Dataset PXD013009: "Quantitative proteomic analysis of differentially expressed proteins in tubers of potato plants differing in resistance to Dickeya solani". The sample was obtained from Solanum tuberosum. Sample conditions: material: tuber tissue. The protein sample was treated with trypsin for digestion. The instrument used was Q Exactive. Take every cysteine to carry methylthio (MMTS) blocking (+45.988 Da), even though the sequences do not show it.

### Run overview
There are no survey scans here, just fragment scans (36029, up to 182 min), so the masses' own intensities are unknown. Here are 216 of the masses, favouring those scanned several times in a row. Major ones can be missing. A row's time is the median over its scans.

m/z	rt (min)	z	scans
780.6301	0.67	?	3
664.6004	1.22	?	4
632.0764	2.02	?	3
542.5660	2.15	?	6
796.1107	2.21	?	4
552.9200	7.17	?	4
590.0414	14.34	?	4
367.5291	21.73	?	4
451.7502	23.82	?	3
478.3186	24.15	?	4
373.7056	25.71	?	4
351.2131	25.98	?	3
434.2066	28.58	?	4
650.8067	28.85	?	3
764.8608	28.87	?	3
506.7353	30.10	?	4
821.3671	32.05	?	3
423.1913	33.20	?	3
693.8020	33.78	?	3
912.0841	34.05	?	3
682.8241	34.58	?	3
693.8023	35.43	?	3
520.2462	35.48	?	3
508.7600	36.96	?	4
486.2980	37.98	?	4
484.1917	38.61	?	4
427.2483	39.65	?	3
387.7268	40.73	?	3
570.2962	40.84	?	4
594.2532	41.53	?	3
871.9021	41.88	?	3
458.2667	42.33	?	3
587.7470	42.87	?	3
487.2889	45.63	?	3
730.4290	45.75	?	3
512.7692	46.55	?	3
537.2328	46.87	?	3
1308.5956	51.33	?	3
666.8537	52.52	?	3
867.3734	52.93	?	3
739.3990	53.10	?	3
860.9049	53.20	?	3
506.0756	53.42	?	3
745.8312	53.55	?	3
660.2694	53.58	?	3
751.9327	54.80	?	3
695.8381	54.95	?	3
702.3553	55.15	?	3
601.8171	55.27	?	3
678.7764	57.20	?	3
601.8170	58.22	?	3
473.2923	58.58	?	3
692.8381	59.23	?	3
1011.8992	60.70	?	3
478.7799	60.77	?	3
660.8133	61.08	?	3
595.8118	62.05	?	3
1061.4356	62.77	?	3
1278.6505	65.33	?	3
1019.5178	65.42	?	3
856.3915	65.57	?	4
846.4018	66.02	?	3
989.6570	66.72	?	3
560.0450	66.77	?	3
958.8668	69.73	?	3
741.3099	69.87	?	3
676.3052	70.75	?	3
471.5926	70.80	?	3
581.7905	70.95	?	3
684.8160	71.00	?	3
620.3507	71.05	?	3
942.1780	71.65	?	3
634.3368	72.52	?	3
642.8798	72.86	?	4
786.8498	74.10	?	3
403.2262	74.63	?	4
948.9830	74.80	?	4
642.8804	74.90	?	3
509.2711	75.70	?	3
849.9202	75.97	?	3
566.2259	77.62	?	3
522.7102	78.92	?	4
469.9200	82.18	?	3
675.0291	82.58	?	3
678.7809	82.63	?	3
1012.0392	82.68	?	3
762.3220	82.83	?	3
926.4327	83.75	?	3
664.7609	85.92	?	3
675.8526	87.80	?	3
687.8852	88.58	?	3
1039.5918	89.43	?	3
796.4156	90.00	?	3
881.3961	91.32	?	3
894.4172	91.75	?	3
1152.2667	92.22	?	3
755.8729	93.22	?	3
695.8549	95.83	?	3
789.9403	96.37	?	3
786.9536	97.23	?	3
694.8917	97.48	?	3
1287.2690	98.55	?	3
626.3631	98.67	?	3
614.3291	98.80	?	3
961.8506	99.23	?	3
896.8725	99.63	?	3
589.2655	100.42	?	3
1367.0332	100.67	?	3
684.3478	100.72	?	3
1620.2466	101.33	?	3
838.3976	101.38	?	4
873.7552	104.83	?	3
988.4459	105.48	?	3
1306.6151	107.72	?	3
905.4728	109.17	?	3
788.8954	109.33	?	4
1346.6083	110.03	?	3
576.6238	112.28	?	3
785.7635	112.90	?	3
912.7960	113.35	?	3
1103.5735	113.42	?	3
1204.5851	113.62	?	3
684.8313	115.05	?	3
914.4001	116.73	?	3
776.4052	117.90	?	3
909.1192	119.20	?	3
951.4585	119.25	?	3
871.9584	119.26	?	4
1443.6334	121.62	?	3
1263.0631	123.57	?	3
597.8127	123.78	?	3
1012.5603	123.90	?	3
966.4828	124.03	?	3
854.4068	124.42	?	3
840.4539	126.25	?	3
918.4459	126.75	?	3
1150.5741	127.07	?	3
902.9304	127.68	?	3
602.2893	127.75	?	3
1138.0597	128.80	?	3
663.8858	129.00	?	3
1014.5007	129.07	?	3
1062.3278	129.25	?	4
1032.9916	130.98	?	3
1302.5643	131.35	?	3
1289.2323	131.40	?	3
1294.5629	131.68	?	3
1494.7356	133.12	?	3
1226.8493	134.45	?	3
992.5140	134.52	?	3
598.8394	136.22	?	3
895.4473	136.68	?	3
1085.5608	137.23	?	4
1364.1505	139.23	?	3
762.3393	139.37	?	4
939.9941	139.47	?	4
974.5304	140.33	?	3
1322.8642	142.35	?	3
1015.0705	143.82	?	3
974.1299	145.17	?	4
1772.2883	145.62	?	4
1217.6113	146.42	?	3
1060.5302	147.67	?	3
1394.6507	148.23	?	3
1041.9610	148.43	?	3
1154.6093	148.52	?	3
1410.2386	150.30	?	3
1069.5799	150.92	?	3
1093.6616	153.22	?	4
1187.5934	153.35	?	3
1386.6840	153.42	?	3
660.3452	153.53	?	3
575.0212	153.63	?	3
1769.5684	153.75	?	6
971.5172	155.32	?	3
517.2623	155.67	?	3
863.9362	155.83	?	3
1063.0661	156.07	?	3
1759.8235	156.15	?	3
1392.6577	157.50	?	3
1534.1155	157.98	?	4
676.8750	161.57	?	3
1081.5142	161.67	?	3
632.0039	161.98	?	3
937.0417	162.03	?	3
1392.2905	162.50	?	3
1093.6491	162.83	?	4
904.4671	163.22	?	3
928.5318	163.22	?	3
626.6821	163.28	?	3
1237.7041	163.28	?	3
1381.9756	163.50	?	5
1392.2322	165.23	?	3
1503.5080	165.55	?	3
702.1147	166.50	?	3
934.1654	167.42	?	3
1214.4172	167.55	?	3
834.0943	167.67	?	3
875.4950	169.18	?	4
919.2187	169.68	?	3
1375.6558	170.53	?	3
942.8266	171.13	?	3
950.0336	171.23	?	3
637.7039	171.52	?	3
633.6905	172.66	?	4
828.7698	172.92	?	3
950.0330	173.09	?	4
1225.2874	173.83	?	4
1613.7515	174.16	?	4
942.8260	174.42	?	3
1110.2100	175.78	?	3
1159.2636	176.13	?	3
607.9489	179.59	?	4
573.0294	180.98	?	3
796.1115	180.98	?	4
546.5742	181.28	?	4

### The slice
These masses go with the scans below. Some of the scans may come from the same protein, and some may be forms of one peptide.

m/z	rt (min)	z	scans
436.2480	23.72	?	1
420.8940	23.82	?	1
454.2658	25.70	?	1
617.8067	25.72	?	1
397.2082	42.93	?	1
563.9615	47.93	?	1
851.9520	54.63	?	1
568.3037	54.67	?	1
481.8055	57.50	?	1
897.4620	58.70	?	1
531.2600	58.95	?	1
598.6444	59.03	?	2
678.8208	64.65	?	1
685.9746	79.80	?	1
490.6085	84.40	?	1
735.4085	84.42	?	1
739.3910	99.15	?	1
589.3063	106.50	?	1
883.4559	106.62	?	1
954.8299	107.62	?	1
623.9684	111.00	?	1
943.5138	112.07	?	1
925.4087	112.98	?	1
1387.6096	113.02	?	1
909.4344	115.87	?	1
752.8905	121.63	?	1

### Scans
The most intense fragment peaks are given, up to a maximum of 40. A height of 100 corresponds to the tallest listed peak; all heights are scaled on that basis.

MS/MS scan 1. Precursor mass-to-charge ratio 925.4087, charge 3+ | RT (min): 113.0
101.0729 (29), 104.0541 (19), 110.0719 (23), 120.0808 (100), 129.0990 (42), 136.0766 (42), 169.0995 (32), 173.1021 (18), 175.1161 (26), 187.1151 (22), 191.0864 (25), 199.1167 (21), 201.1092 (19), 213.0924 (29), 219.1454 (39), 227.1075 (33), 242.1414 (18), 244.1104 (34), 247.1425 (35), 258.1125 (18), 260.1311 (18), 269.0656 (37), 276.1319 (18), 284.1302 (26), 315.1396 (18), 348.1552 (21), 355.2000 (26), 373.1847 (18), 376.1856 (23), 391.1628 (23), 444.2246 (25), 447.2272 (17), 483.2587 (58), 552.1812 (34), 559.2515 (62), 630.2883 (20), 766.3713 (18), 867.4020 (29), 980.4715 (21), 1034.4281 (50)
Fragment assignments: 269.0656 -> y2 +TC, 552.1812 -> y5 +PDA, 1034.4281 -> y9, 247.1425 -> b2 +VF, 376.1856 -> b3 +E, 447.2272 -> b4 +A, 867.4020 -> b7 +YQE, 980.4715 -> b8 +L, 219.1454 -> a2, 348.1552 -> internal-FEA, 355.2000 -> internal-PEK, 391.1628 -> internal-FQD, 444.2246 -> internal-PAFQ, 483.2587 -> internal-PEKQ, 559.2515 -> internal-PAFQD, 630.2883 -> internal-PAFQDA, 104.0541 -> imm M, 120.0808 -> imm F, 136.0766 -> imm Y
Ranking:
- VFEAYQELPAFQDAMPEKQPDATC, 90%
From: glutathione transferase (KY290_004200, A0ABQ7WV14)

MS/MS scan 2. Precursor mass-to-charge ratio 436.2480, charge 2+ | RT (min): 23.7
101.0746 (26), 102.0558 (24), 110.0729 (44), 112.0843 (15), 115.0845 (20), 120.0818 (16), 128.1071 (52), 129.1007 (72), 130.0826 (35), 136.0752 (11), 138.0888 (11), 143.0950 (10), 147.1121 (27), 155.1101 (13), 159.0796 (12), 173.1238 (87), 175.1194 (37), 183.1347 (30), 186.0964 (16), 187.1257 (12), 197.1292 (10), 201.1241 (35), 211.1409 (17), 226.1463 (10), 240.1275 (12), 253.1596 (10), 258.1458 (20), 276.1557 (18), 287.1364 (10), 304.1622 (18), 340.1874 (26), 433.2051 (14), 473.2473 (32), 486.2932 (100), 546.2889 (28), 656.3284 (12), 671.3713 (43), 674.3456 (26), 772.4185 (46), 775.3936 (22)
Fragment assignments: 147.1121 -> y1 +K, 276.1557 -> y2 +E, 486.2932 -> y4 +PL, 671.3713 -> y6 +GQ, 772.4185 -> y7 +T, 201.1241 -> b2 +VT, 258.1458 -> b3 +G, 129.1007 -> y1-18, 287.1364 -> internal-TGQ, 340.1874 -> internal-PLE, 102.0558 -> imm E
Ranking:
- VTGQPLEK, 99%
From: ATP-dependent Clp protease proteolytic subunit (KY290_026968, A0ABQ7UZW6)

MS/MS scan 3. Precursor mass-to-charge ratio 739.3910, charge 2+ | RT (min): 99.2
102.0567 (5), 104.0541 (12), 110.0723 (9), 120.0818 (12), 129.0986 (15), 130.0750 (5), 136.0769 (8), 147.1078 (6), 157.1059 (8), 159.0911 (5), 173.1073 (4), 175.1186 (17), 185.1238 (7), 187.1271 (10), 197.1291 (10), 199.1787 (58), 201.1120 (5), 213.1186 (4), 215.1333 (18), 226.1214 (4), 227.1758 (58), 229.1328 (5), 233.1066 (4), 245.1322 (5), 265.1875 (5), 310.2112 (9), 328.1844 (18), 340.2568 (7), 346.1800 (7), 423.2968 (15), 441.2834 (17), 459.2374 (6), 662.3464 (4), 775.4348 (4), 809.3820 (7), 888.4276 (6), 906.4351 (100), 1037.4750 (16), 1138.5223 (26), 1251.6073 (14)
Fragment assignments: 175.1186 -> y1 +R, 809.3820 -> y7, 906.4351 -> y8 +P, 1037.4750 -> y9 +M, 1138.5223 -> y10 +T, 1251.6073 -> y11 +I, 227.1758 -> b2 +LI, 340.2568 -> b3 +I, 888.4276 -> y8-18, 423.2968 -> b4-18, 199.1787 -> a2, 346.1800 -> internal-ITM, 104.0541 -> imm M
Ranking:
- LIITMPSSMSLER, 99%
From: Cysteine synthase (O81154)

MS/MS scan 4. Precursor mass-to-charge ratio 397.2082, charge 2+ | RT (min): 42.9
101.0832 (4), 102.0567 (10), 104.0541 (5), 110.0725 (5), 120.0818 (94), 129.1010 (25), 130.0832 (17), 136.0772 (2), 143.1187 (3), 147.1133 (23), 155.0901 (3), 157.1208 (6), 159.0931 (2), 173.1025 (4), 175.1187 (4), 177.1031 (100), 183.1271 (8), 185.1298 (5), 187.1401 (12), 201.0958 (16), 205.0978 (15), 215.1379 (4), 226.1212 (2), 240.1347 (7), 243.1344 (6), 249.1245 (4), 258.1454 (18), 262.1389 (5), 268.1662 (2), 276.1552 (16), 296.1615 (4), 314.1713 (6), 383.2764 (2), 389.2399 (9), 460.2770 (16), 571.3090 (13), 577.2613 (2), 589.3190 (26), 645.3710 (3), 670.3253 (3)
Fragment assignments: 147.1133 -> y1 +K, 276.1552 -> y2 +E, 389.2399 -> y3 +L, 460.2770 -> y4 +A, 589.3190 -> y5 +E, 205.0978 -> b2 +GF, 129.1010 -> y1-18, 258.1454 -> y2-18, 571.3090 -> y5-18, 177.1031 -> a2, 185.1298 -> internal-AL, 215.1379 -> internal-LE-28, 243.1344 -> internal-LE, 296.1615 -> internal-EAL-18, 314.1713 -> internal-EAL, 102.0567 -> imm E, 120.0818 -> imm F
Ranking:
- GFEALEK, 98%
From: glutathione transferase (KY290_004200, A0ABQ7WV14)

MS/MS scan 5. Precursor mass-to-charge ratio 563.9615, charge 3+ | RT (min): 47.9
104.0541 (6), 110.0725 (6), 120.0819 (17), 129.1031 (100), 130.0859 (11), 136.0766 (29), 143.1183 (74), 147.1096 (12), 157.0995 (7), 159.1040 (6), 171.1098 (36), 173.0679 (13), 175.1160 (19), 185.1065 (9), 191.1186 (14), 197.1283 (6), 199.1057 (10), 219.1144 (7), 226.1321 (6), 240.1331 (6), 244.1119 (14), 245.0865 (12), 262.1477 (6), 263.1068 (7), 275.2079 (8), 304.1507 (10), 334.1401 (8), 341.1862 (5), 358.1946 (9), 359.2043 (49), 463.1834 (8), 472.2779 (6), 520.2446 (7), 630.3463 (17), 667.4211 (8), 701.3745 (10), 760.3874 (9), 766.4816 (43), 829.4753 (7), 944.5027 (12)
Fragment assignments: 275.2079 -> y2 +KK, 630.3463 -> y5 +PEE, 701.3745 -> y6 +A, 829.4753 -> y7 +K, 944.5027 -> y8 +D, 760.3874 -> y13^2, 171.1098 -> b2 +AV, 129.1031 -> y1-18, 130.0859 -> y1-17, 143.1183 -> a2, 334.1401 -> internal-AFD, 463.1834 -> internal-AFDE, 120.0819 -> imm F
Ranking:
- AVAFDEIDKAPEEKK, 90%
From: Elongation factor Tu (KY290_037372, A0ABQ7TVB9)

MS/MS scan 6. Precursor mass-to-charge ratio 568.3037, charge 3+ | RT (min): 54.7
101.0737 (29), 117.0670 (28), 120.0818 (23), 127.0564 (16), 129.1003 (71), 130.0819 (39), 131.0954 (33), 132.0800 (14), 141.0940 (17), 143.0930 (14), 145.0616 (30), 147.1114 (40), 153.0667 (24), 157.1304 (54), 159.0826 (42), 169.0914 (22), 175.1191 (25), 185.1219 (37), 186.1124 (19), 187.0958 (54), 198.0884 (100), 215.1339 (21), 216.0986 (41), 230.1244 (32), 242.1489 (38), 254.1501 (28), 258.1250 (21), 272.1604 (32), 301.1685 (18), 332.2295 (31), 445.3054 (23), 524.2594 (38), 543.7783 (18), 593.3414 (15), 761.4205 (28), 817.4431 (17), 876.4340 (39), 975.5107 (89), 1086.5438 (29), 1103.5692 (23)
Fragment assignments: 147.1114 -> y1 +K, 332.2295 -> y3 +GK, 817.4431 -> y7, 975.5107 -> y9 +GT, 1103.5692 -> y10 +Q, 145.0616 -> b2 +GS, 216.0986 -> b3 +A, 1086.5438 -> y10-17, 543.7783 -> y10-17^2, 198.0884 -> b3-18, 117.0670 -> a2, 254.1501 -> internal-SAL-18, 272.1604 -> internal-SAL
Ranking:
- GSALSALQGTNEEIGKK, 99%
From: Elongation factor Tu (KY290_037372, A0ABQ7TVB9)

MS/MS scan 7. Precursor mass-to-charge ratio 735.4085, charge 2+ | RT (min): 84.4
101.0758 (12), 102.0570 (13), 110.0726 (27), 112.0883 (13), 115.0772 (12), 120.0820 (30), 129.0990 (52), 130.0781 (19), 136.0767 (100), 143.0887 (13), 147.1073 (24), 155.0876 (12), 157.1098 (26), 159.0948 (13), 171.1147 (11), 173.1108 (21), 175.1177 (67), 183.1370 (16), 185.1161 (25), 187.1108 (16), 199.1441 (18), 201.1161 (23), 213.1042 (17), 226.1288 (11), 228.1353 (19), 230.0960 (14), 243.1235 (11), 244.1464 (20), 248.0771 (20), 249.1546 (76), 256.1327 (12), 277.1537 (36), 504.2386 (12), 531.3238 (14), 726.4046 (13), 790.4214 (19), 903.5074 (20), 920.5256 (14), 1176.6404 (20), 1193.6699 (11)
Fragment assignments: 175.1177 -> y1 +R, 920.5256 -> y7, 1193.6699 -> y10 +SSV, 277.1537 -> b2 +YL, 157.1098 -> y1-18, 790.4214 -> y6-17, 903.5074 -> y7-17, 1176.6404 -> y10-17, 726.4046 -> precursor-18^2, 112.0883 -> imm R-17, 120.0820 -> imm F, 136.0767 -> imm Y
Ranking:
- YLSSVLFETVRR, 90%
From: Cysteine synthase (O81154)

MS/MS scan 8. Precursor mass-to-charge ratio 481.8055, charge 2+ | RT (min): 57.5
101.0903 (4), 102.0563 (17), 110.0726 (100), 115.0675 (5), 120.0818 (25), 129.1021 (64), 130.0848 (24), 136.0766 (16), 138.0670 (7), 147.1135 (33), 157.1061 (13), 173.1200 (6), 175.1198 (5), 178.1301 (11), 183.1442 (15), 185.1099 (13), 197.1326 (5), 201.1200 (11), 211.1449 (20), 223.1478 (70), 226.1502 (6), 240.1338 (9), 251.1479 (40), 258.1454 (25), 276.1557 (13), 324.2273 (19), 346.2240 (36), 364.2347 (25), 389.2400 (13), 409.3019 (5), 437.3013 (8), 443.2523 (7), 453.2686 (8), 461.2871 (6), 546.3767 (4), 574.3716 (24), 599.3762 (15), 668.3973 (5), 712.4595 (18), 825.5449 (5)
Fragment assignments: 147.1135 -> y1 +K, 276.1557 -> y2 +E, 389.2400 -> y3 +I, 599.3762 -> y5 +PI, 712.4595 -> y6 +L, 825.5449 -> y7 +I, 251.1479 -> b2 +HI, 364.2347 -> b3 +L, 461.2871 -> b4 +P, 574.3716 -> b5 +I, 129.1021 -> y1-18, 130.0848 -> y1-17, 258.1454 -> y2-18, 346.2240 -> b3-18, 546.3767 -> a5, 211.1449 -> internal-LP, 324.2273 -> internal-ILP, 453.2686 -> internal-PIIE, 102.0563 -> imm E, 110.0726 -> imm H
Ranking:
- HILPIIEK, 99%
From: Glycolipid transfer protein domain-containing protein (KY290_029509, A0ABQ7UMY1)

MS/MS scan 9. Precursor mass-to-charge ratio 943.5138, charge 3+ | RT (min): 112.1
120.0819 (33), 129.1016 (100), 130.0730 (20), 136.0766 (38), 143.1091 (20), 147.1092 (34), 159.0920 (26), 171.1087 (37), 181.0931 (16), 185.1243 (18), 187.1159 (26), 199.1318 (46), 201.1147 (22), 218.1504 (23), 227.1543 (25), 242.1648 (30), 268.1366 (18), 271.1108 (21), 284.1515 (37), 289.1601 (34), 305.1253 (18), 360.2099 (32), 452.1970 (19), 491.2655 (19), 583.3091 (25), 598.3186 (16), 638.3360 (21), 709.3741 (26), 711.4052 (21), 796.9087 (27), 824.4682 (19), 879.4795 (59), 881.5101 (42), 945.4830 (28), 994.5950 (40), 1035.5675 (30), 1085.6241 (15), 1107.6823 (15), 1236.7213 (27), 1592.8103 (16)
Fragment assignments: 218.1504 -> y2 +AK, 491.2655 -> y5 +MAA, 638.3360 -> y6 +F, 709.3741 -> y7 +A, 879.4795 -> y9 +GL, 1035.5675 -> y11 +GV, 1592.8103 -> y17, 796.9087 -> y17^2, 881.5101 -> b9, 994.5950 -> b10 +L, 1107.6823 -> b11 +I, 1236.7213 -> b12 +E, 129.1016 -> y1-18, 583.3091 -> internal-PGESVL, 120.0819 -> imm F
Ranking:
- GLIKPGESVLIEPTSGNTGVGLAFMAAAK, 90%
From: Cysteine synthase (O81154)

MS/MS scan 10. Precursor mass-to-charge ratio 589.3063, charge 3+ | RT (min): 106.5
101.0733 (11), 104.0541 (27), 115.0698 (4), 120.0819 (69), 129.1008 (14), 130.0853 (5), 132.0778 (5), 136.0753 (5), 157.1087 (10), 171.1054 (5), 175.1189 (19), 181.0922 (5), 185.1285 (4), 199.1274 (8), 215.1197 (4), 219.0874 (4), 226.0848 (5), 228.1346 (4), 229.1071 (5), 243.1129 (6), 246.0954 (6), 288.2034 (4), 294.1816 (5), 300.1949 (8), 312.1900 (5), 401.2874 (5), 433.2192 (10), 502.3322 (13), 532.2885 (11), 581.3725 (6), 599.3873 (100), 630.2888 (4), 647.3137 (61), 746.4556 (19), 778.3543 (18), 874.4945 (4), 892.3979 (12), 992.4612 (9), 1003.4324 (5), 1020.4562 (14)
Fragment assignments: 175.1189 -> y1 +R, 288.2034 -> y2 +L, 401.2874 -> y3 +L, 502.3322 -> y4 +T, 599.3873 -> y5 +P, 300.1949 -> y5^2, 746.4556 -> y6 +F, 433.2192 -> b3 +RFE, 532.2885 -> b4 +V, 647.3137 -> b5 +D, 778.3543 -> b6 +M, 892.3979 -> b7 +N, 1020.4562 -> b8 +Q, 157.1087 -> y1-18, 581.3725 -> y5-18, 630.2888 -> b5-17, 1003.4324 -> b8-17, 992.4612 -> a8, 294.1816 -> internal-PTL-18, 312.1900 -> internal-PTL, 104.0541 -> imm M, 120.0819 -> imm F
Ranking:
- RFEVDMNQFPTLLR, 99%
From: glutathione transferase (KY290_004200, A0ABQ7WV14)

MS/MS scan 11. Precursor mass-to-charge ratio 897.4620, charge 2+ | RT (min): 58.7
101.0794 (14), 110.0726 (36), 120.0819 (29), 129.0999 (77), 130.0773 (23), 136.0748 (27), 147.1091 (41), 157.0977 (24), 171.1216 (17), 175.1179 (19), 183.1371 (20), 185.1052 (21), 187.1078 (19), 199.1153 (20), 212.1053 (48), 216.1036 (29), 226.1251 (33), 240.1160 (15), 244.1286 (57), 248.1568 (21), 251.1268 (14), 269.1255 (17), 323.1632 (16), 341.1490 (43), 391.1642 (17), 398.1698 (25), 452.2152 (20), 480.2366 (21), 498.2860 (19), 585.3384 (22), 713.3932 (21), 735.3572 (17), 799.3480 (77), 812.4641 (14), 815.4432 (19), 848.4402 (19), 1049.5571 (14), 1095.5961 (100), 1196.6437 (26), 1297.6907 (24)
Fragment assignments: 585.3384 -> y5, 713.3932 -> y6 +Q, 812.4641 -> y7 +V, 1095.5961 -> y9 +PW, 1196.6437 -> y10 +T, 1297.6907 -> y11 +T, 157.0977 -> b2 +VG, 129.0999 -> a2, 269.1255 -> internal-GPN, 341.1490 -> internal-PNE, 398.1698 -> internal-GPNE, 735.3572 -> internal-PWVQSH, 110.0726 -> imm H
Ranking:
- VGPNETTPWVQSHITK, 99%
From: glutathione transferase (KY290_004200, A0ABQ7WV14)

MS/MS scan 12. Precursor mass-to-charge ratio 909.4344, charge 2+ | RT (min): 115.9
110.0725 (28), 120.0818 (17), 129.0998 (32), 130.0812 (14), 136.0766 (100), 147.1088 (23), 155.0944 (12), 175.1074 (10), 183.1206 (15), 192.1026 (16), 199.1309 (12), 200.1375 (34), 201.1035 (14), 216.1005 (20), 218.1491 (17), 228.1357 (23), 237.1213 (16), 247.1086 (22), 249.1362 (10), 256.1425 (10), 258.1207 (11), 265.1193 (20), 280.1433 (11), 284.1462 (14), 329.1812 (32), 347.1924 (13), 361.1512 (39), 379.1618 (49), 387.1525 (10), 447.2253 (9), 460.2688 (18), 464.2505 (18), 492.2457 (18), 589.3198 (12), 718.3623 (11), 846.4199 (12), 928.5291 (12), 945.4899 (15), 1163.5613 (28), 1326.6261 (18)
Fragment assignments: 218.1491 -> y2 +AK, 347.1924 -> y3 +E, 589.3198 -> y5 +EI, 718.3623 -> y6 +E, 846.4199 -> y7 +Q, 945.4899 -> y8 +V, 1163.5613 -> y10 +SM, 1326.6261 -> y11 +Y, 265.1193 -> b2 +YT, 379.1618 -> b3 +N, 492.2457 -> b4 +L, 200.1375 -> y2-18, 329.1812 -> y3-18, 247.1086 -> b2-18, 361.1512 -> b3-18, 237.1213 -> a2, 464.2505 -> a4, 228.1357 -> internal-NL, 387.1525 -> internal-QEE, 136.0766 -> imm Y
Ranking:
- YTNLYSMVQEEIEAK, 99%
From: Glycolipid transfer protein domain-containing protein (KY290_029509, A0ABQ7UMY1)

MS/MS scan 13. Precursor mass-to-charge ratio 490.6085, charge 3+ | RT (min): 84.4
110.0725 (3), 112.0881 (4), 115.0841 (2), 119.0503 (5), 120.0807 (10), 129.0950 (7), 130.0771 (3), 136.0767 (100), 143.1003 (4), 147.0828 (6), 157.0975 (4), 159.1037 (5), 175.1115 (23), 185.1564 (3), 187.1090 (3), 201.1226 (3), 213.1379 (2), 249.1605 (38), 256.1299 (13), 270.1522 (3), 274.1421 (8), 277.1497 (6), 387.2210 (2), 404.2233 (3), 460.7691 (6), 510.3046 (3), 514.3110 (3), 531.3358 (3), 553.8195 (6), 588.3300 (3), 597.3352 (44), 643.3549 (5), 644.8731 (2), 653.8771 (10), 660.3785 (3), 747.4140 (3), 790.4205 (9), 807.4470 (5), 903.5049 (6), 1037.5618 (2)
Fragment assignments: 531.3358 -> y4, 660.3785 -> y5 +E, 807.4470 -> y6 +F, 404.2233 -> y6^2, 460.7691 -> y7^2 +L, 510.3046 -> y8^2 +V, 553.8195 -> y9^2 +S, 597.3352 -> y10^2 +S, 653.8771 -> y11^2 +L, 514.3110 -> y4-17, 643.3549 -> y5-17, 790.4205 -> y6-17, 903.5049 -> y7-17, 588.3300 -> y10-18^2, 644.8731 -> y11-18^2, 249.1605 -> a2, 187.1090 -> internal-SV, 201.1226 -> internal-LS, 256.1299 -> internal-SSV-18, 274.1421 -> internal-SSV, 387.2210 -> internal-LSSV, 112.0881 -> imm R-17, 120.0807 -> imm F, 136.0767 -> imm Y
Ranking:
- YLSSVLFETVRR, 99%
From: Cysteine synthase (O81154)

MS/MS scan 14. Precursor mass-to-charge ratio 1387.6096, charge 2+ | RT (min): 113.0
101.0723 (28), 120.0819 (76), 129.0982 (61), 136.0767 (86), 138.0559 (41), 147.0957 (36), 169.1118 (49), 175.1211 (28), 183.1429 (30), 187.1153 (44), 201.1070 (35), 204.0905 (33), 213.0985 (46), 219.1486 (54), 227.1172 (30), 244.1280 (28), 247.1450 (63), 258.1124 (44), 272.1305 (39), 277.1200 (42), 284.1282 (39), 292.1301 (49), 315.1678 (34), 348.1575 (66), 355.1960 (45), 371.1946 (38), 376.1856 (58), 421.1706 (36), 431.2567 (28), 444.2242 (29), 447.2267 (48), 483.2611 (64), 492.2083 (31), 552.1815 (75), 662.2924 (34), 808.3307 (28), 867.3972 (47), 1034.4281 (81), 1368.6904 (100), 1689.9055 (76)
Same neutral mass as scan 1, in a different charge state and at about the same time. Recurring here: that scan's b2, b3, b4, b7, y5 and y9.
Fragment assignments: 552.1815 -> y5, 808.3307 -> y7 +KQ, 1034.4281 -> y9 +PE, 247.1450 -> b2 +VF, 376.1856 -> b3 +E, 447.2267 -> b4 +A, 867.3972 -> b7 +YQE, 219.1486 -> a2, 348.1575 -> internal-FEA, 355.1960 -> internal-PEK, 371.1946 -> internal-QEL, 421.1706 -> internal-YQE, 444.2242 -> internal-PAFQ, 483.2611 -> internal-PEKQ, 492.2083 -> internal-EAYQ, 101.0723 -> imm Q, 120.0819 -> imm F, 136.0767 -> imm Y
Ranking:
- VFEAYQELPAFQDAMPEKQPDATC, 90%
From: glutathione transferase (KY290_004200, A0ABQ7WV14)

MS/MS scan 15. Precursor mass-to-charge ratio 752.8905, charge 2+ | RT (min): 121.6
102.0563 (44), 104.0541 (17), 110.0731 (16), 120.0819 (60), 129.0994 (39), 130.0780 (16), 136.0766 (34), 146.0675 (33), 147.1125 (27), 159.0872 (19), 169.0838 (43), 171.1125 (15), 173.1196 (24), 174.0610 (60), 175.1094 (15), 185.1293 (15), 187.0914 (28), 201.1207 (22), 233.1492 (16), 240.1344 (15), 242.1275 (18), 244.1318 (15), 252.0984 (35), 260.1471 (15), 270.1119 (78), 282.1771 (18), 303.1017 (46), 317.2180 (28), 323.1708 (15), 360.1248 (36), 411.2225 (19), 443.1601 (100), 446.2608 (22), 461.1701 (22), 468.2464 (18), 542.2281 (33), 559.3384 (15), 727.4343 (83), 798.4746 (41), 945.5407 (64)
Fragment assignments: 147.1125 -> y1 +K, 317.2180 -> y3 +GI, 446.2608 -> y4 +E, 559.3384 -> y5 +L, 727.4343 -> y7 +PA, 798.4746 -> y8 +A, 945.5407 -> y9 +F, 174.0610 -> b1 +(ac)-M, 303.1017 -> b2 +E, 360.1248 -> b3 +G, 461.1701 -> b4 +T, 443.1601 -> b4-18, 542.2281 -> b5-18, 171.1125 -> internal-GI, 185.1293 -> internal-AL, 240.1344 -> internal-APA, 411.2225 -> internal-PALE, 468.2464 -> internal-PALEG, 102.0563 -> imm E, 104.0541 -> imm M, 120.0819 -> imm F
Ranking:
- (ac)-MEGTVFAPALEGIK, 99%
From: Glycolipid transfer protein domain-containing protein (KY290_029509, A0ABQ7UMY1)

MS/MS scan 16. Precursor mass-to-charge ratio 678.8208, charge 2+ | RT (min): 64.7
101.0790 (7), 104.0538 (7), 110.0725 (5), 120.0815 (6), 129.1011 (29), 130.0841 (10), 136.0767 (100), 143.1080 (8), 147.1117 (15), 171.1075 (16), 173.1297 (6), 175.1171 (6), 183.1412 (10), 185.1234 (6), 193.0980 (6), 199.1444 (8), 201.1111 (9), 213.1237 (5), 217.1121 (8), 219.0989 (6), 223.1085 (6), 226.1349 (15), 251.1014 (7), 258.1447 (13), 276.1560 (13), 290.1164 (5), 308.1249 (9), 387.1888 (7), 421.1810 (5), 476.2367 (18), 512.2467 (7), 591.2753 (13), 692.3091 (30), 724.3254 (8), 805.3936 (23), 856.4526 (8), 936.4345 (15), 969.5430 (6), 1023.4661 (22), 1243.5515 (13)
Fragment assignments: 147.1117 -> y1 +K, 276.1560 -> y2 +E, 476.2367 -> y4 +AE, 692.3091 -> y6 +TD, 805.3936 -> y7 +I, 936.4345 -> y8 +M, 1023.4661 -> y9 +S, 1243.5515 -> y11 +GY, 129.1011 -> y1-18, 130.0841 -> y1-17, 258.1447 -> y2-18, 387.1888 -> y3-18, 223.1085 -> internal-YS-28, 251.1014 -> internal-YS, 308.1249 -> internal-GYS, 104.0538 -> imm M, 136.0767 -> imm Y
Ranking:
- IGYSMITDAEEK, 99%
From: Cysteine synthase (O81154)

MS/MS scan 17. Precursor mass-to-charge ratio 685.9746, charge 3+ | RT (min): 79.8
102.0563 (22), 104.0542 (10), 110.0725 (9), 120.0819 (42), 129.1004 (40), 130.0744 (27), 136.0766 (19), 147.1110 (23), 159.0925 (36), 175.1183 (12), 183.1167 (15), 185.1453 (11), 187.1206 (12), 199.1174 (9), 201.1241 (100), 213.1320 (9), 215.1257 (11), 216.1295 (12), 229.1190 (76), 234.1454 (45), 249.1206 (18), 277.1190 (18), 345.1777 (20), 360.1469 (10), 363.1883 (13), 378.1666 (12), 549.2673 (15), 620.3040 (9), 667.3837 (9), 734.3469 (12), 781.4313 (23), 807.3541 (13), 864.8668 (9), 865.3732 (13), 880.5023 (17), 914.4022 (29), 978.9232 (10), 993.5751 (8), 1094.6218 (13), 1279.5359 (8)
Fragment assignments: 147.1110 -> y1 +K, 234.1454 -> y2 +S, 363.1883 -> y3 +E, 549.2673 -> y4 +W, 620.3040 -> y5 +A, 734.3469 -> y6 +N, 807.3541 -> y13^2, 864.8668 -> y14^2 +D, 914.4022 -> y15^2 +V, 978.9232 -> y16^2 +E, 229.1190 -> b2 +VE, 345.1777 -> y3-18, 201.1241 -> a2, 102.0563 -> imm E, 104.0542 -> imm M, 120.0819 -> imm F, 159.0925 -> imm W, 865.3732 -> y14^2 iso1
Ranking:
- VEVDTDRDNFMNAWESK, 99%
From: ATP-dependent Clp protease proteolytic subunit (KY290_026968, A0ABQ7UZW6)

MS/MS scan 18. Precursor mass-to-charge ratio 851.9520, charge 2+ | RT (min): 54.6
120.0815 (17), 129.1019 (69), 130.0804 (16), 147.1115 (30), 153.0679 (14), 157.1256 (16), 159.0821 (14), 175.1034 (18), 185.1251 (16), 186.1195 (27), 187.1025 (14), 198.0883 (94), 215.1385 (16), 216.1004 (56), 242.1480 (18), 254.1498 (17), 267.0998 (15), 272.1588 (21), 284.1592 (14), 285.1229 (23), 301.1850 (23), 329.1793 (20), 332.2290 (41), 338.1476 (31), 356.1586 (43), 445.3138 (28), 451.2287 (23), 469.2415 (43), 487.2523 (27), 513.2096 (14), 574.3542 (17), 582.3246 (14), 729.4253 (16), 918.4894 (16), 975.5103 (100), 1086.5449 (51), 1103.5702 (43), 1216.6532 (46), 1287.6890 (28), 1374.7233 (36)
The same neutral mass as scan 6, in a different charge state and at about the same time. The peaks in common include scan 6's b3, y1, y3, y9 and y10.
Fragment assignments: 147.1115 -> y1 +K, 332.2290 -> y3 +GK, 445.3138 -> y4 +I, 574.3542 -> y5 +E, 918.4894 -> y8 +TNE, 975.5103 -> y9 +G, 1103.5702 -> y10 +Q, 1216.6532 -> y11 +L, 1287.6890 -> y12 +A, 1374.7233 -> y13 +S, 216.1004 -> b3 +GSA, 329.1793 -> b4 +L, 487.2523 -> b6 +SA, 129.1019 -> y1-18, 1086.5449 -> y10-17, 198.0883 -> b3-18, 469.2415 -> b6-18, 582.3246 -> b7-18, 301.1850 -> a4, 242.1480 -> internal-LQ, 254.1498 -> internal-SAL-18, 272.1588 -> internal-SAL
Ranking:
- GSALSALQGTNEEIGKK, 99%
From: Elongation factor Tu (KY290_037372, A0ABQ7TVB9)

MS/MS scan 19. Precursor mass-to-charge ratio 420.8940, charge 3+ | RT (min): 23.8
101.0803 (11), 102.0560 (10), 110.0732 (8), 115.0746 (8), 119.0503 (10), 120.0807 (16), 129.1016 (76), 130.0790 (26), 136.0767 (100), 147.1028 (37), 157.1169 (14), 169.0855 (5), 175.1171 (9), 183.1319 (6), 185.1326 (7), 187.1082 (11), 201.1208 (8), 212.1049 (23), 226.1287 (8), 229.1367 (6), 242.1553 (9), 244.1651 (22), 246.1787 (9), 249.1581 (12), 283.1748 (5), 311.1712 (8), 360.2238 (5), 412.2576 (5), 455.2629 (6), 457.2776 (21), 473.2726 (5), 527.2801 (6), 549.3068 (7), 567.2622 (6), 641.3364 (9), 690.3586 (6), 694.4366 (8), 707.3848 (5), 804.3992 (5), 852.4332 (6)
Fragment assignments: 246.1787 -> y2 +VK, 360.2238 -> y3 +N, 457.2776 -> y4 +P, 549.3068 -> y9^2, 690.3586 -> b5, 804.3992 -> b6 +N, 129.1016 -> y1-18, 249.1581 -> a2, 311.1712 -> internal-PNV, 102.0560 -> imm E, 136.0767 -> imm Y
Ranking:
- YLREQNPNVK, 85%
From: Cysteine synthase (O81154)

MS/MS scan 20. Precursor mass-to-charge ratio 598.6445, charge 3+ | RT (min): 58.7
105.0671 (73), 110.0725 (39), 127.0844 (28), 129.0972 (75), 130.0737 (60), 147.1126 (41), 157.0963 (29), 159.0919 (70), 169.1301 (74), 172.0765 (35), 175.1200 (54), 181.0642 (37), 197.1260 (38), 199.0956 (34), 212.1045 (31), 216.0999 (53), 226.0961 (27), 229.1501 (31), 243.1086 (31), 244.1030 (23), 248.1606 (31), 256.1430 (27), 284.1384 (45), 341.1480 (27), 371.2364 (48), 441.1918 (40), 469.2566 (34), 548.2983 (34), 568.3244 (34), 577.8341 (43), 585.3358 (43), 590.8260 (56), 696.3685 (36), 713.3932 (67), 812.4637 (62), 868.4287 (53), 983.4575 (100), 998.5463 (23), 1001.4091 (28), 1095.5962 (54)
Same neutral mass as scan 11, in a different charge state and at about the same time. Recurring here: scan 11's b2, y5, y6, y7 and y9.
Fragment assignments: 147.1126 -> y1 +K, 248.1606 -> y2 +T, 585.3358 -> y5 +SHI, 713.3932 -> y6 +Q, 812.4637 -> y7 +V, 998.5463 -> y8 +W, 1095.5962 -> y9 +P, 548.2983 -> y9^2, 157.0963 -> b2 +VG, 696.3685 -> y6-17, 341.1480 -> internal-PNE, 110.0725 -> imm H, 159.0919 -> imm W
Ranking:
- VGPNETTPWVQSHITK, 99%
From: glutathione transferase (KY290_004200, A0ABQ7WV14)

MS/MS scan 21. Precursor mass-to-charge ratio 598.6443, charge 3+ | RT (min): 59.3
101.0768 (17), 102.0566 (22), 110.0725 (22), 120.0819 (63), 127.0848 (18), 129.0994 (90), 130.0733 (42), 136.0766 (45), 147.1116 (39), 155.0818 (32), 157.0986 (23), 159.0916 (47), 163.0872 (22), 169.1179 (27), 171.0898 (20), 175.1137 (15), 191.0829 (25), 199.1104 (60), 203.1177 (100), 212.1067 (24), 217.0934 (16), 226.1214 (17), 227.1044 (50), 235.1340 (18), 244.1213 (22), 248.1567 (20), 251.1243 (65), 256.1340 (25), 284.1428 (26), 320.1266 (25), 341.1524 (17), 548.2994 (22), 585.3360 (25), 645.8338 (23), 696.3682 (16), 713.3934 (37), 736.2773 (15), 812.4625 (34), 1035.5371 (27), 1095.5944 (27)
The same precursor as scan 20. Shared peaks include scan 20's b2, y1, y2, y5, y6, y7, y9 and y9^2.
Fragment assignments: 147.1116 -> y1 +K, 248.1567 -> y2 +T, 585.3360 -> y5 +SHI, 713.3934 -> y6 +Q, 812.4625 -> y7 +V, 1095.5944 -> y9 +PW, 548.2994 -> y9^2, 157.0986 -> b2 +VG, 696.3682 -> y6-17, 110.0725 -> imm H, 159.0916 -> imm W
Ranking:
- VGPNETTPWVQSHITK, 90%
From: glutathione transferase (KY290_004200, A0ABQ7WV14)

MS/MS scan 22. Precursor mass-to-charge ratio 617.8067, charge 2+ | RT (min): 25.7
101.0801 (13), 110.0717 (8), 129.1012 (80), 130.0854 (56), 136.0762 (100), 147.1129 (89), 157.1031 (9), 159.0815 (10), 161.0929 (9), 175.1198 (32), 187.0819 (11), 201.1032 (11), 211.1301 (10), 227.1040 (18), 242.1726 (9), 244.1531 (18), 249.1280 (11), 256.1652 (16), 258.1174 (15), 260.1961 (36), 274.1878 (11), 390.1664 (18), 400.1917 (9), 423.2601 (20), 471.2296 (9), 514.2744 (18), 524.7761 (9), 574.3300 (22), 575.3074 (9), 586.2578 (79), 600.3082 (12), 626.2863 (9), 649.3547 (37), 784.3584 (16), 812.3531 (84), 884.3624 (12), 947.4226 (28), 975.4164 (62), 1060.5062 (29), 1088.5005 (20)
Fragment assignments: 147.1129 -> y1 +K, 260.1961 -> y2 +L, 423.2601 -> y3 +Y, 649.3547 -> y5 +PE, 524.7761 -> y8^2 +QRD, 471.2296 -> b4, 586.2578 -> b5 +D, 812.3531 -> b7 +PE, 975.4164 -> b8 +Y, 1088.5005 -> b9 +L, 129.1012 -> y1-18, 130.0854 -> y1-17, 784.3584 -> a7, 947.4226 -> a8, 1060.5062 -> a9, 227.1040 -> internal-PE, 390.1664 -> internal-PEY, 400.1917 -> internal-QRD, 136.0762 -> imm Y
Ranking:
- GEQRDPEYLK, 99%
From: glutathione transferase (KY290_004200, A0ABQ7WV14)

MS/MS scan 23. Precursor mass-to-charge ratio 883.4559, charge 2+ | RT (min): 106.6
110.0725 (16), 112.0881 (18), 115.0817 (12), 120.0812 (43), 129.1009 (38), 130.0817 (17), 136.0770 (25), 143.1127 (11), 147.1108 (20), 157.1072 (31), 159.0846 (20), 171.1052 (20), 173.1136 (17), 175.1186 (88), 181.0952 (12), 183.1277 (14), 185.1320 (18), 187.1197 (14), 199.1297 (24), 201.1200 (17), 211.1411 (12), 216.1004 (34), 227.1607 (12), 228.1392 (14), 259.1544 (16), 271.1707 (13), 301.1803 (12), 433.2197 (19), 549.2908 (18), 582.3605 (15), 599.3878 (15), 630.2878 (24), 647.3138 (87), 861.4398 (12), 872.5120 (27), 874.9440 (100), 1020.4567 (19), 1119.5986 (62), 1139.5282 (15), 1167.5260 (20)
Same neutral mass as scan 10, in a different charge state and at about the same time. Recurring here: scan 10's b3, b5, b8, y1 and y5.
Fragment assignments: 175.1186 -> y1 +R, 599.3878 -> y5, 1119.5986 -> y9, 433.2197 -> b3 +RFE, 647.3138 -> b5 +VD, 1020.4567 -> b8 +MNQ, 1167.5260 -> b9 +F, 157.1072 -> y1-18, 582.3605 -> y5-17, 630.2878 -> b5-17, 1139.5282 -> a9, 874.9440 -> precursor-17^2, 112.0881 -> imm R-17, 120.0812 -> imm F
Ranking:
- RFEVDMNQFPTLLR, 90%
From: glutathione transferase (KY290_004200, A0ABQ7WV14)

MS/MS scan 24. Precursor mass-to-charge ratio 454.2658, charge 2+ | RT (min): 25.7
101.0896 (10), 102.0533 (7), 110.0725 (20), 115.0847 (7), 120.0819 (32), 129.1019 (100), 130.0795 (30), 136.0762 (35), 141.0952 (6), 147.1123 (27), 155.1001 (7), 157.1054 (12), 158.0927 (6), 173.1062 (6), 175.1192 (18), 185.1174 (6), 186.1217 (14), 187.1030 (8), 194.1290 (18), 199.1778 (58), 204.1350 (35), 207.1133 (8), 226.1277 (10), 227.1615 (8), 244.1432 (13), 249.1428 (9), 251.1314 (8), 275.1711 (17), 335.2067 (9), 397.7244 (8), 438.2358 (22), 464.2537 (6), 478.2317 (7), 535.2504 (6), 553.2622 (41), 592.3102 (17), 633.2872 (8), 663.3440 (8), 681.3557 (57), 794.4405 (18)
Fragment assignments: 147.1123 -> y1 +K, 204.1350 -> y2 +G, 275.1711 -> y3 +A, 438.2358 -> y4 +Y, 553.2622 -> y5 +D, 681.3557 -> y6 +K, 794.4405 -> y7 +L, 397.7244 -> y7^2, 129.1019 -> y1-18, 186.1217 -> y2-18, 535.2504 -> y5-18, 663.3440 -> y6-18, 199.1778 -> a2, 478.2317 -> internal-KDYA, 136.0762 -> imm Y
Ranking:
- LLKDYAGK, 99%
From: glutathione transferase (KY290_004200, A0ABQ7WV14)

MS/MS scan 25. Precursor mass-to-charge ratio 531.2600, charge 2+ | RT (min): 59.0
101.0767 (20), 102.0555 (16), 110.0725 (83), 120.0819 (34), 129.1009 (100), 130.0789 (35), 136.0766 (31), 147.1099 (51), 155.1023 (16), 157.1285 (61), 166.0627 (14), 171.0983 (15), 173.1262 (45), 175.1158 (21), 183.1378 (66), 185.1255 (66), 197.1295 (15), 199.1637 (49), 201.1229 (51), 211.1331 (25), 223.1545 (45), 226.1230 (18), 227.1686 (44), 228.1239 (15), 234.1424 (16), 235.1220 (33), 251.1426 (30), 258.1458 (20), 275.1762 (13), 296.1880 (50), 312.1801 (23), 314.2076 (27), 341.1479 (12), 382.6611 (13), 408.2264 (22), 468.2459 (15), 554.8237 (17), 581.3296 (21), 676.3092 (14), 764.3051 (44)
Fragment assignments: 147.1099 -> y1 +K, 275.1762 -> y2 +Q, 764.3051 -> y6, 382.6611 -> y6^2, 185.1255 -> b2 +AL, 129.1009 -> y1-18, 258.1458 -> y2-17
Ranking:
- ALLPQDCQK, 98%
From: glutathione transferase (KY290_004200, A0ABQ7WV14)

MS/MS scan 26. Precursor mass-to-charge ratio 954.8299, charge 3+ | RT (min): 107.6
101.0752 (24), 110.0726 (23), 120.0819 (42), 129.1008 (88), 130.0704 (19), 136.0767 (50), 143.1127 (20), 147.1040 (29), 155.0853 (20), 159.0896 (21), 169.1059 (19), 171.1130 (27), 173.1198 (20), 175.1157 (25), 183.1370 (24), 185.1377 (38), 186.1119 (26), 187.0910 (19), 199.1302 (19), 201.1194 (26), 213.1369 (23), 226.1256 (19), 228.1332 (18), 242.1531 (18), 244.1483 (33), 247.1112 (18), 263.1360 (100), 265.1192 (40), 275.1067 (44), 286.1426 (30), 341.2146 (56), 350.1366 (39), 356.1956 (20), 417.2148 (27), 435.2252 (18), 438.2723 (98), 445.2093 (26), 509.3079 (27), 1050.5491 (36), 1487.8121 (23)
Fragment assignments: 341.2146 -> y3 +PPK, 171.1130 -> y3^2, 438.2723 -> y4 +P, 509.3079 -> y5 +A, 1050.5491 -> y10, 1487.8121 -> y15, 350.1366 -> b3 +EYG, 129.1008 -> y1-18, 275.1067 -> b2-18, 445.2093 -> b4-18, 265.1192 -> a2, 286.1426 -> internal-VDA, 136.0767 -> imm Y
Ranking:
- EYGLVDAVIDDGKPGLVAPITDDAPPPK, 60%
From: ATP-dependent Clp protease proteolytic subunit (KY290_026968, A0ABQ7UZW6), if the peptide is right

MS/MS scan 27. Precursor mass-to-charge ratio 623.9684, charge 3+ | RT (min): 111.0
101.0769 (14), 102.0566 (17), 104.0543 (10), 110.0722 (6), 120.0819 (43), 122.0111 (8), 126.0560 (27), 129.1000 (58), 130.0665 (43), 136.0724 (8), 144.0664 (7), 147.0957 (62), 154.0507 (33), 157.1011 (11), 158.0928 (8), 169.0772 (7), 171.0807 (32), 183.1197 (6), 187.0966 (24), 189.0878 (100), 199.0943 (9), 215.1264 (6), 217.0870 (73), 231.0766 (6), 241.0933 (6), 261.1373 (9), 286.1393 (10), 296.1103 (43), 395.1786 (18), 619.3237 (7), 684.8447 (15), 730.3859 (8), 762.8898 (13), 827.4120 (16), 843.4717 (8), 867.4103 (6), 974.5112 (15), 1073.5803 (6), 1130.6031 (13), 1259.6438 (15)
Fragment assignments: 296.1103 -> y2 +CK, 395.1786 -> y3 +V, 867.4103 -> y7, 619.3237 -> y10^2 +LTR, 684.8447 -> y11^2 +M, 762.8898 -> y13^2 +GV, 827.4120 -> y14^2 +E, 189.0878 -> a2, 286.1393 -> internal-EGV, 102.0566 -> imm E, 104.0543 -> imm M, 120.0819 -> imm F
Ranking:
- SEEGVMLTRPFLDVCK, 90%
From: Glycolipid transfer protein domain-containing protein (KY290_029509, A0ABQ7UMY1)

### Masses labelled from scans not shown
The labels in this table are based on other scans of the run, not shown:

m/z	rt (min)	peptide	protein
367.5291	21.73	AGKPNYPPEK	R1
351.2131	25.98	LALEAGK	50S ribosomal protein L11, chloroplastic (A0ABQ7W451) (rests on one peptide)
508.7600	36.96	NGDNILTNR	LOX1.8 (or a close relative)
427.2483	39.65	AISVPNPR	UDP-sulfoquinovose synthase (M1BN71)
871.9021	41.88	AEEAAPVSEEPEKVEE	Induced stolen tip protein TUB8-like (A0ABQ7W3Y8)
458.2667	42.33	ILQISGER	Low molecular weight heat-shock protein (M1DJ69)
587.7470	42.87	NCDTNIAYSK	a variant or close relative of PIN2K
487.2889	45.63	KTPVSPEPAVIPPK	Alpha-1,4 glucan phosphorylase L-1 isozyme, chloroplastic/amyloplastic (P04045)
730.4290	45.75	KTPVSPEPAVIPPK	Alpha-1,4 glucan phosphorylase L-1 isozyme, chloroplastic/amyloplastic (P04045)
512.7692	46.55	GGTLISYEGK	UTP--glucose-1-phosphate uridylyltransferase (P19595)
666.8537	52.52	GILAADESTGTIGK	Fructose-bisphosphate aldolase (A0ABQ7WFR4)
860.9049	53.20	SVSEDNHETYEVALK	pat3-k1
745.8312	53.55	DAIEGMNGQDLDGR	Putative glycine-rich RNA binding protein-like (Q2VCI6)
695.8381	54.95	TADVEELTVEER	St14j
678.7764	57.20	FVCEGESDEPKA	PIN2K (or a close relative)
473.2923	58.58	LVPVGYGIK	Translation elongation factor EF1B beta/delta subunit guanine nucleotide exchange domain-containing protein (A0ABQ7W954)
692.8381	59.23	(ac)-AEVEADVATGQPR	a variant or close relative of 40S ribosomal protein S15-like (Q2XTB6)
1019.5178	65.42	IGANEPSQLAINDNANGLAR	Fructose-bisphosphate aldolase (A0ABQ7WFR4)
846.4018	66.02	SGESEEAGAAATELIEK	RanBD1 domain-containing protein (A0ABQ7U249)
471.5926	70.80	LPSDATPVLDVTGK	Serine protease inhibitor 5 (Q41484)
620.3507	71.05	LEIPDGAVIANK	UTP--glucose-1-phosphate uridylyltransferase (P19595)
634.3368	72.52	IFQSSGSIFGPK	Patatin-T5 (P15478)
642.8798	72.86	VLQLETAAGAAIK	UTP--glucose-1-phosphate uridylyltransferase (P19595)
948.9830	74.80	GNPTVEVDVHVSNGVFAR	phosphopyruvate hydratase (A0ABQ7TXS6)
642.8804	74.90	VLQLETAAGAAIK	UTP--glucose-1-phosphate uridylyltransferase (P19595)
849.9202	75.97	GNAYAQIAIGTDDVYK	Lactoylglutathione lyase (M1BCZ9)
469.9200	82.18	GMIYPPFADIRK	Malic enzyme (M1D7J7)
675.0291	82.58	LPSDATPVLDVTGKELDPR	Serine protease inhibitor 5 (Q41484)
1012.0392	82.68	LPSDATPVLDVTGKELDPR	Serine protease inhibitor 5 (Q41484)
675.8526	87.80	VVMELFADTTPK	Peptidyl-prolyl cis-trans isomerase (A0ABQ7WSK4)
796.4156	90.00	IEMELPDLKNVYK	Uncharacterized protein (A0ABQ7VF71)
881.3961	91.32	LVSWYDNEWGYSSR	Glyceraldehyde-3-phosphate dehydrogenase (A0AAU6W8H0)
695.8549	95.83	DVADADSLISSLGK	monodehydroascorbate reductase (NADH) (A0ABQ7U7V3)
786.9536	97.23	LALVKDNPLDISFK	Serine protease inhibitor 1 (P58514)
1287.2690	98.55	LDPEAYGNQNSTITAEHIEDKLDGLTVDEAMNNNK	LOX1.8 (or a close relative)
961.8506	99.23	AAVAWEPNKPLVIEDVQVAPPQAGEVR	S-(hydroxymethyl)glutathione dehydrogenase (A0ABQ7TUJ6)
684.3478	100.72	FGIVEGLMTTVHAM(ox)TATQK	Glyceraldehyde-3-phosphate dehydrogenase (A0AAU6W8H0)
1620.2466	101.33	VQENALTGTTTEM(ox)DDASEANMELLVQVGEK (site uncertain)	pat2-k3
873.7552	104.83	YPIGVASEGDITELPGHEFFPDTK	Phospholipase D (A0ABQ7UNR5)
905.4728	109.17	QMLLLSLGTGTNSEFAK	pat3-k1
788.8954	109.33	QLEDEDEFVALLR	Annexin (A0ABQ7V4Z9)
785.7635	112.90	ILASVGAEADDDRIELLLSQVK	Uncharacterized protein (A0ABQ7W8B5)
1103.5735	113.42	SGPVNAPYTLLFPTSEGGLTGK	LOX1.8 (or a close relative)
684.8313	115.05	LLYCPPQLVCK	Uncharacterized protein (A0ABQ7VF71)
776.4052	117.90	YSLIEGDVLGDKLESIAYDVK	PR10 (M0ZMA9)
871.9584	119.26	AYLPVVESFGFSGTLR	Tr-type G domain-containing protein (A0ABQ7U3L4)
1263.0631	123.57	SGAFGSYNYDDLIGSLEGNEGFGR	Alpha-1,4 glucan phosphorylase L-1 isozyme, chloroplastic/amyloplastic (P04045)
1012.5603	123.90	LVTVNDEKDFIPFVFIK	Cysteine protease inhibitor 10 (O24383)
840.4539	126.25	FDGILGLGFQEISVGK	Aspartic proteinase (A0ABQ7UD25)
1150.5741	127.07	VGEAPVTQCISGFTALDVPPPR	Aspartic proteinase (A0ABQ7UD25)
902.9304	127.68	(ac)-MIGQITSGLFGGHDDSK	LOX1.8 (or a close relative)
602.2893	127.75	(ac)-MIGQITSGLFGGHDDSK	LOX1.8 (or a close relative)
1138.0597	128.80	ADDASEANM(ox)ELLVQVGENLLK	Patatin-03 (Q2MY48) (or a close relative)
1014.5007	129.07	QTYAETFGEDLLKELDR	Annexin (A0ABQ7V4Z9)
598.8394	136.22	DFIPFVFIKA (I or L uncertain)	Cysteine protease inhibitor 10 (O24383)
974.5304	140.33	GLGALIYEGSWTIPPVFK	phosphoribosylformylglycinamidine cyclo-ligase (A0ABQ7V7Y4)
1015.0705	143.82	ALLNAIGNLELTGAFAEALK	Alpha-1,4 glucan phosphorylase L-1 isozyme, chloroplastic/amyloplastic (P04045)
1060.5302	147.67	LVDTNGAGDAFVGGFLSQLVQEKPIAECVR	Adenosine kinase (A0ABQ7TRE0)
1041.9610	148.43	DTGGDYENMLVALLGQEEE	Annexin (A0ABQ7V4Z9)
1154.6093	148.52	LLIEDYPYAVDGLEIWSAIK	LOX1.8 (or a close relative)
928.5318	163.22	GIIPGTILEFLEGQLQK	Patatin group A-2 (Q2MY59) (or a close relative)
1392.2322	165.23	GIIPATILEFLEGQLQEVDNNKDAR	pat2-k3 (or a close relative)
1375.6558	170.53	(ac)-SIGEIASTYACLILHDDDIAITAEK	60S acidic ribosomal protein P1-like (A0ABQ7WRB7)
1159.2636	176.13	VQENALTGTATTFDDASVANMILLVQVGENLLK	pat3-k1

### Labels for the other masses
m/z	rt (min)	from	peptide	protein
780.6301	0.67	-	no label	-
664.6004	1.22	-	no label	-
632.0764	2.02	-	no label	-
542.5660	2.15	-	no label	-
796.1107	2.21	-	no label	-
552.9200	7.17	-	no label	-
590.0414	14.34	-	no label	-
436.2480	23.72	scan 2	VTGQPLEK	ATP-dependent Clp protease proteolytic subunit (A0ABQ7UZW6)
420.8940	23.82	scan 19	YLREQNPNVK	Cysteine synthase (O81154)
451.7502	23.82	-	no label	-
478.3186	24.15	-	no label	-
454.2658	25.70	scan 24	LLKDYAGK	glutathione transferase (A0ABQ7WV14)
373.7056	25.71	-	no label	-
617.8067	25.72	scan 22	GEQRDPEYLK	glutathione transferase (A0ABQ7WV14)
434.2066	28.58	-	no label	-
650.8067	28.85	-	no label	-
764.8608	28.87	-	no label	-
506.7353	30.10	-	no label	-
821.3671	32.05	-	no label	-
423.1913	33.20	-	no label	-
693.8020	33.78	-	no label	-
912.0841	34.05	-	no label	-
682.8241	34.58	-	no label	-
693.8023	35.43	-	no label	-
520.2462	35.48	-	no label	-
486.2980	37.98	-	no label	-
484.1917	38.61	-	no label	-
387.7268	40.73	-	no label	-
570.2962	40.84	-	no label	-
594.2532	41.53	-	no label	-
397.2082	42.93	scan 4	GFEALEK	glutathione transferase (A0ABQ7WV14)
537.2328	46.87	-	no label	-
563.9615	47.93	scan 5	AVAFDEIDKAPEEKK	Elongation factor Tu (A0ABQ7TVB9)
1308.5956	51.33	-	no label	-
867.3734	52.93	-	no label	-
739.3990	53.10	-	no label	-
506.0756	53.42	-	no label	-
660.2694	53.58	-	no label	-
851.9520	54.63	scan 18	GSALSALQGTNEEIGKK	Elongation factor Tu (A0ABQ7TVB9)
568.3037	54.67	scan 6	GSALSALQGTNEEIGKK	Elongation factor Tu (A0ABQ7TVB9)
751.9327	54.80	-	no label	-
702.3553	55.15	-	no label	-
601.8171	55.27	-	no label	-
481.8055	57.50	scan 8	HILPIIEK	Glycolipid transfer protein domain-containing protein (A0ABQ7UMY1)
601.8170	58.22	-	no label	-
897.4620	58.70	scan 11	VGPNETTPWVQSHITK	glutathione transferase (A0ABQ7WV14)
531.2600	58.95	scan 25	ALLPQDCQK	glutathione transferase (A0ABQ7WV14)
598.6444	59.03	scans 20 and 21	VGPNETTPWVQSHITK	glutathione transferase (A0ABQ7WV14)
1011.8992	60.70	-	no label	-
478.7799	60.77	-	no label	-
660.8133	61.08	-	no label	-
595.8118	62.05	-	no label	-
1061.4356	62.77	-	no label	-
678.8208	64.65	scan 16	IGYSMITDAEEK	Cysteine synthase (O81154)
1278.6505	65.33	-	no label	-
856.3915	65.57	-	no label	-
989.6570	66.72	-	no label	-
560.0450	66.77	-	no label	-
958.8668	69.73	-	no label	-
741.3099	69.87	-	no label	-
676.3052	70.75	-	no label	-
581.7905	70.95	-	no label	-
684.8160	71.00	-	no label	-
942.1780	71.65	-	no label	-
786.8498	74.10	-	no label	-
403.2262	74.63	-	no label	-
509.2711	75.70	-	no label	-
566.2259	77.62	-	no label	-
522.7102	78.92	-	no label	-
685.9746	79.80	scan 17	VEVDTDRDNFMNAWESK	ATP-dependent Clp protease proteolytic subunit (A0ABQ7UZW6)
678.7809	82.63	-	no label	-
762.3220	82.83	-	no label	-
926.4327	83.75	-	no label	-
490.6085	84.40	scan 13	YLSSVLFETVRR	Cysteine synthase (O81154)
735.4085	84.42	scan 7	YLSSVLFETVRR	Cysteine synthase (O81154)
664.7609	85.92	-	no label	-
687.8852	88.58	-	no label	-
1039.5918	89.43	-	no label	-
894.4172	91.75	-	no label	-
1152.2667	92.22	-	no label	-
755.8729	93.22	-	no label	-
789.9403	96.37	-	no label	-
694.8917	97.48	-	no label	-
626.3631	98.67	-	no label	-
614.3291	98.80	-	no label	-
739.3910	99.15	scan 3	LIITMPSSMSLER	Cysteine synthase (O81154)
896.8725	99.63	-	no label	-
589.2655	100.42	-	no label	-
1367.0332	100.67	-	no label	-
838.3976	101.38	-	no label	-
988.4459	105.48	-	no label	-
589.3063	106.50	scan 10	RFEVDMNQFPTLLR	glutathione transferase (A0ABQ7WV14)
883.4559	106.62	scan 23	RFEVDMNQFPTLLR	glutathione transferase (A0ABQ7WV14)
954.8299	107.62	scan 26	EYGLVDAVIDDGKPGLVAPITDDAPPPK (uncertain)	ATP-dependent Clp protease proteolytic subunit (A0ABQ7UZW6), if the peptide is right
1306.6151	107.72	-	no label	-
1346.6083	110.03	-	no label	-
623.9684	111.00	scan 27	SEEGVMLTRPFLDVCK	Glycolipid transfer protein domain-containing protein (A0ABQ7UMY1)
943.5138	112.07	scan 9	GLIKPGESVLIEPTSGNTGVGLAFMAAAK	Cysteine synthase (O81154)
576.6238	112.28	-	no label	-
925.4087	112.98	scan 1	VFEAYQELPAFQDAMPEKQPDATC	glutathione transferase (A0ABQ7WV14)
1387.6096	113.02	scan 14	VFEAYQELPAFQDAMPEKQPDATC	glutathione transferase (A0ABQ7WV14)
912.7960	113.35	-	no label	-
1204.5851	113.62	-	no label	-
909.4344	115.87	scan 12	YTNLYSMVQEEIEAK	Glycolipid transfer protein domain-containing protein (A0ABQ7UMY1)
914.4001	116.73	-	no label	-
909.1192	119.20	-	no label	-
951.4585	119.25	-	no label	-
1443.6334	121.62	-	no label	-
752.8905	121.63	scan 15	(ac)-MEGTVFAPALEGIK	Glycolipid transfer protein domain-containing protein (A0ABQ7UMY1)
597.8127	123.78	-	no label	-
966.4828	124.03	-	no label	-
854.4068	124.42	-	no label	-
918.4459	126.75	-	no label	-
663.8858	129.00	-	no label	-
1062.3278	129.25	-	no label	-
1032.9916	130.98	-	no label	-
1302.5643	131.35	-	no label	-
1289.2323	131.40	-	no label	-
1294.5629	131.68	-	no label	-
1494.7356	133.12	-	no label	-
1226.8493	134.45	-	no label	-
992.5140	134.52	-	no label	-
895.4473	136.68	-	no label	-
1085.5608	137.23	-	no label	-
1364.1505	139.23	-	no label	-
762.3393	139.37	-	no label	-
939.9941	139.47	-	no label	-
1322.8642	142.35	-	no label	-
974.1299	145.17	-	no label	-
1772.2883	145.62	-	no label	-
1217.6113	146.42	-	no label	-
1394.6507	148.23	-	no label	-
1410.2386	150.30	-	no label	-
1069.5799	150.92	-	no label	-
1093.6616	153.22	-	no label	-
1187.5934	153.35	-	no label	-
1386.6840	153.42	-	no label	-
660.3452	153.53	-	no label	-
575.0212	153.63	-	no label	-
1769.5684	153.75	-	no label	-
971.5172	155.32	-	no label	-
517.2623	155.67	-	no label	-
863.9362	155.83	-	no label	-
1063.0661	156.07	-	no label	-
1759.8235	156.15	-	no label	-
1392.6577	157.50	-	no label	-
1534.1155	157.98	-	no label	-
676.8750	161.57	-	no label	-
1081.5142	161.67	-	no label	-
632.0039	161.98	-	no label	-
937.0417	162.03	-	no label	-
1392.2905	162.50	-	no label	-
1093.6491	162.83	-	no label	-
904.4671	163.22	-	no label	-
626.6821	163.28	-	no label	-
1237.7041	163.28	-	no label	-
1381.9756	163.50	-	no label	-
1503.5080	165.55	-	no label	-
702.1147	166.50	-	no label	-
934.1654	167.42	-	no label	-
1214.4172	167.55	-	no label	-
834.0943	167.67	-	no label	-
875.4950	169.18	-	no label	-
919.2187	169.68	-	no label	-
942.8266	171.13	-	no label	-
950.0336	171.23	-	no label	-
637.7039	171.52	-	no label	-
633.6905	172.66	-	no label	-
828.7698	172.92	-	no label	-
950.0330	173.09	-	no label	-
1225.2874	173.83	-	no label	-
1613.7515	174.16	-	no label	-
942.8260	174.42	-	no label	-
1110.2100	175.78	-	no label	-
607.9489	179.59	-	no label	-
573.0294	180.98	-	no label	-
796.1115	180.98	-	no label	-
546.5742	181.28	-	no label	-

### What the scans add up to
- Scans 1, 4, 10, 11, 14, 20, 21, 22, 23, 24 and 25: 7 peptides of glutathione transferase (KY290_004200, A0ABQ7WV14). These scans cover residues 46-55, 90-98, 129-159 and 183-220 of its 220 residues.
- Scans 2 and 17: 2 peptides of ATP-dependent Clp protease proteolytic subunit (KY290_026968, A0ABQ7UZW6). These scans cover residues 219-243 of its 314 residues. Scan 26 may belong here too.
- Scans 3, 7, 9, 13, 16 and 19: 5 peptides of Cysteine synthase (O81154). These scans cover residues 52-92, 96-108, 195-204 and 305-316 of its 325 residues.
- Scans 5, 6 and 18: 2 peptides of Elongation factor Tu (KY290_037372, A0ABQ7TVB9). These scans cover residues 97-111 and 226-242 of its 450 residues.
- Scans 8, 12, 15 and 27: 4 peptides of Glycolipid transfer protein domain-containing protein (KY290_029509, A0ABQ7UMY1). These scans cover residues 1-14, 18-41 and 71-85 of its 202 residues.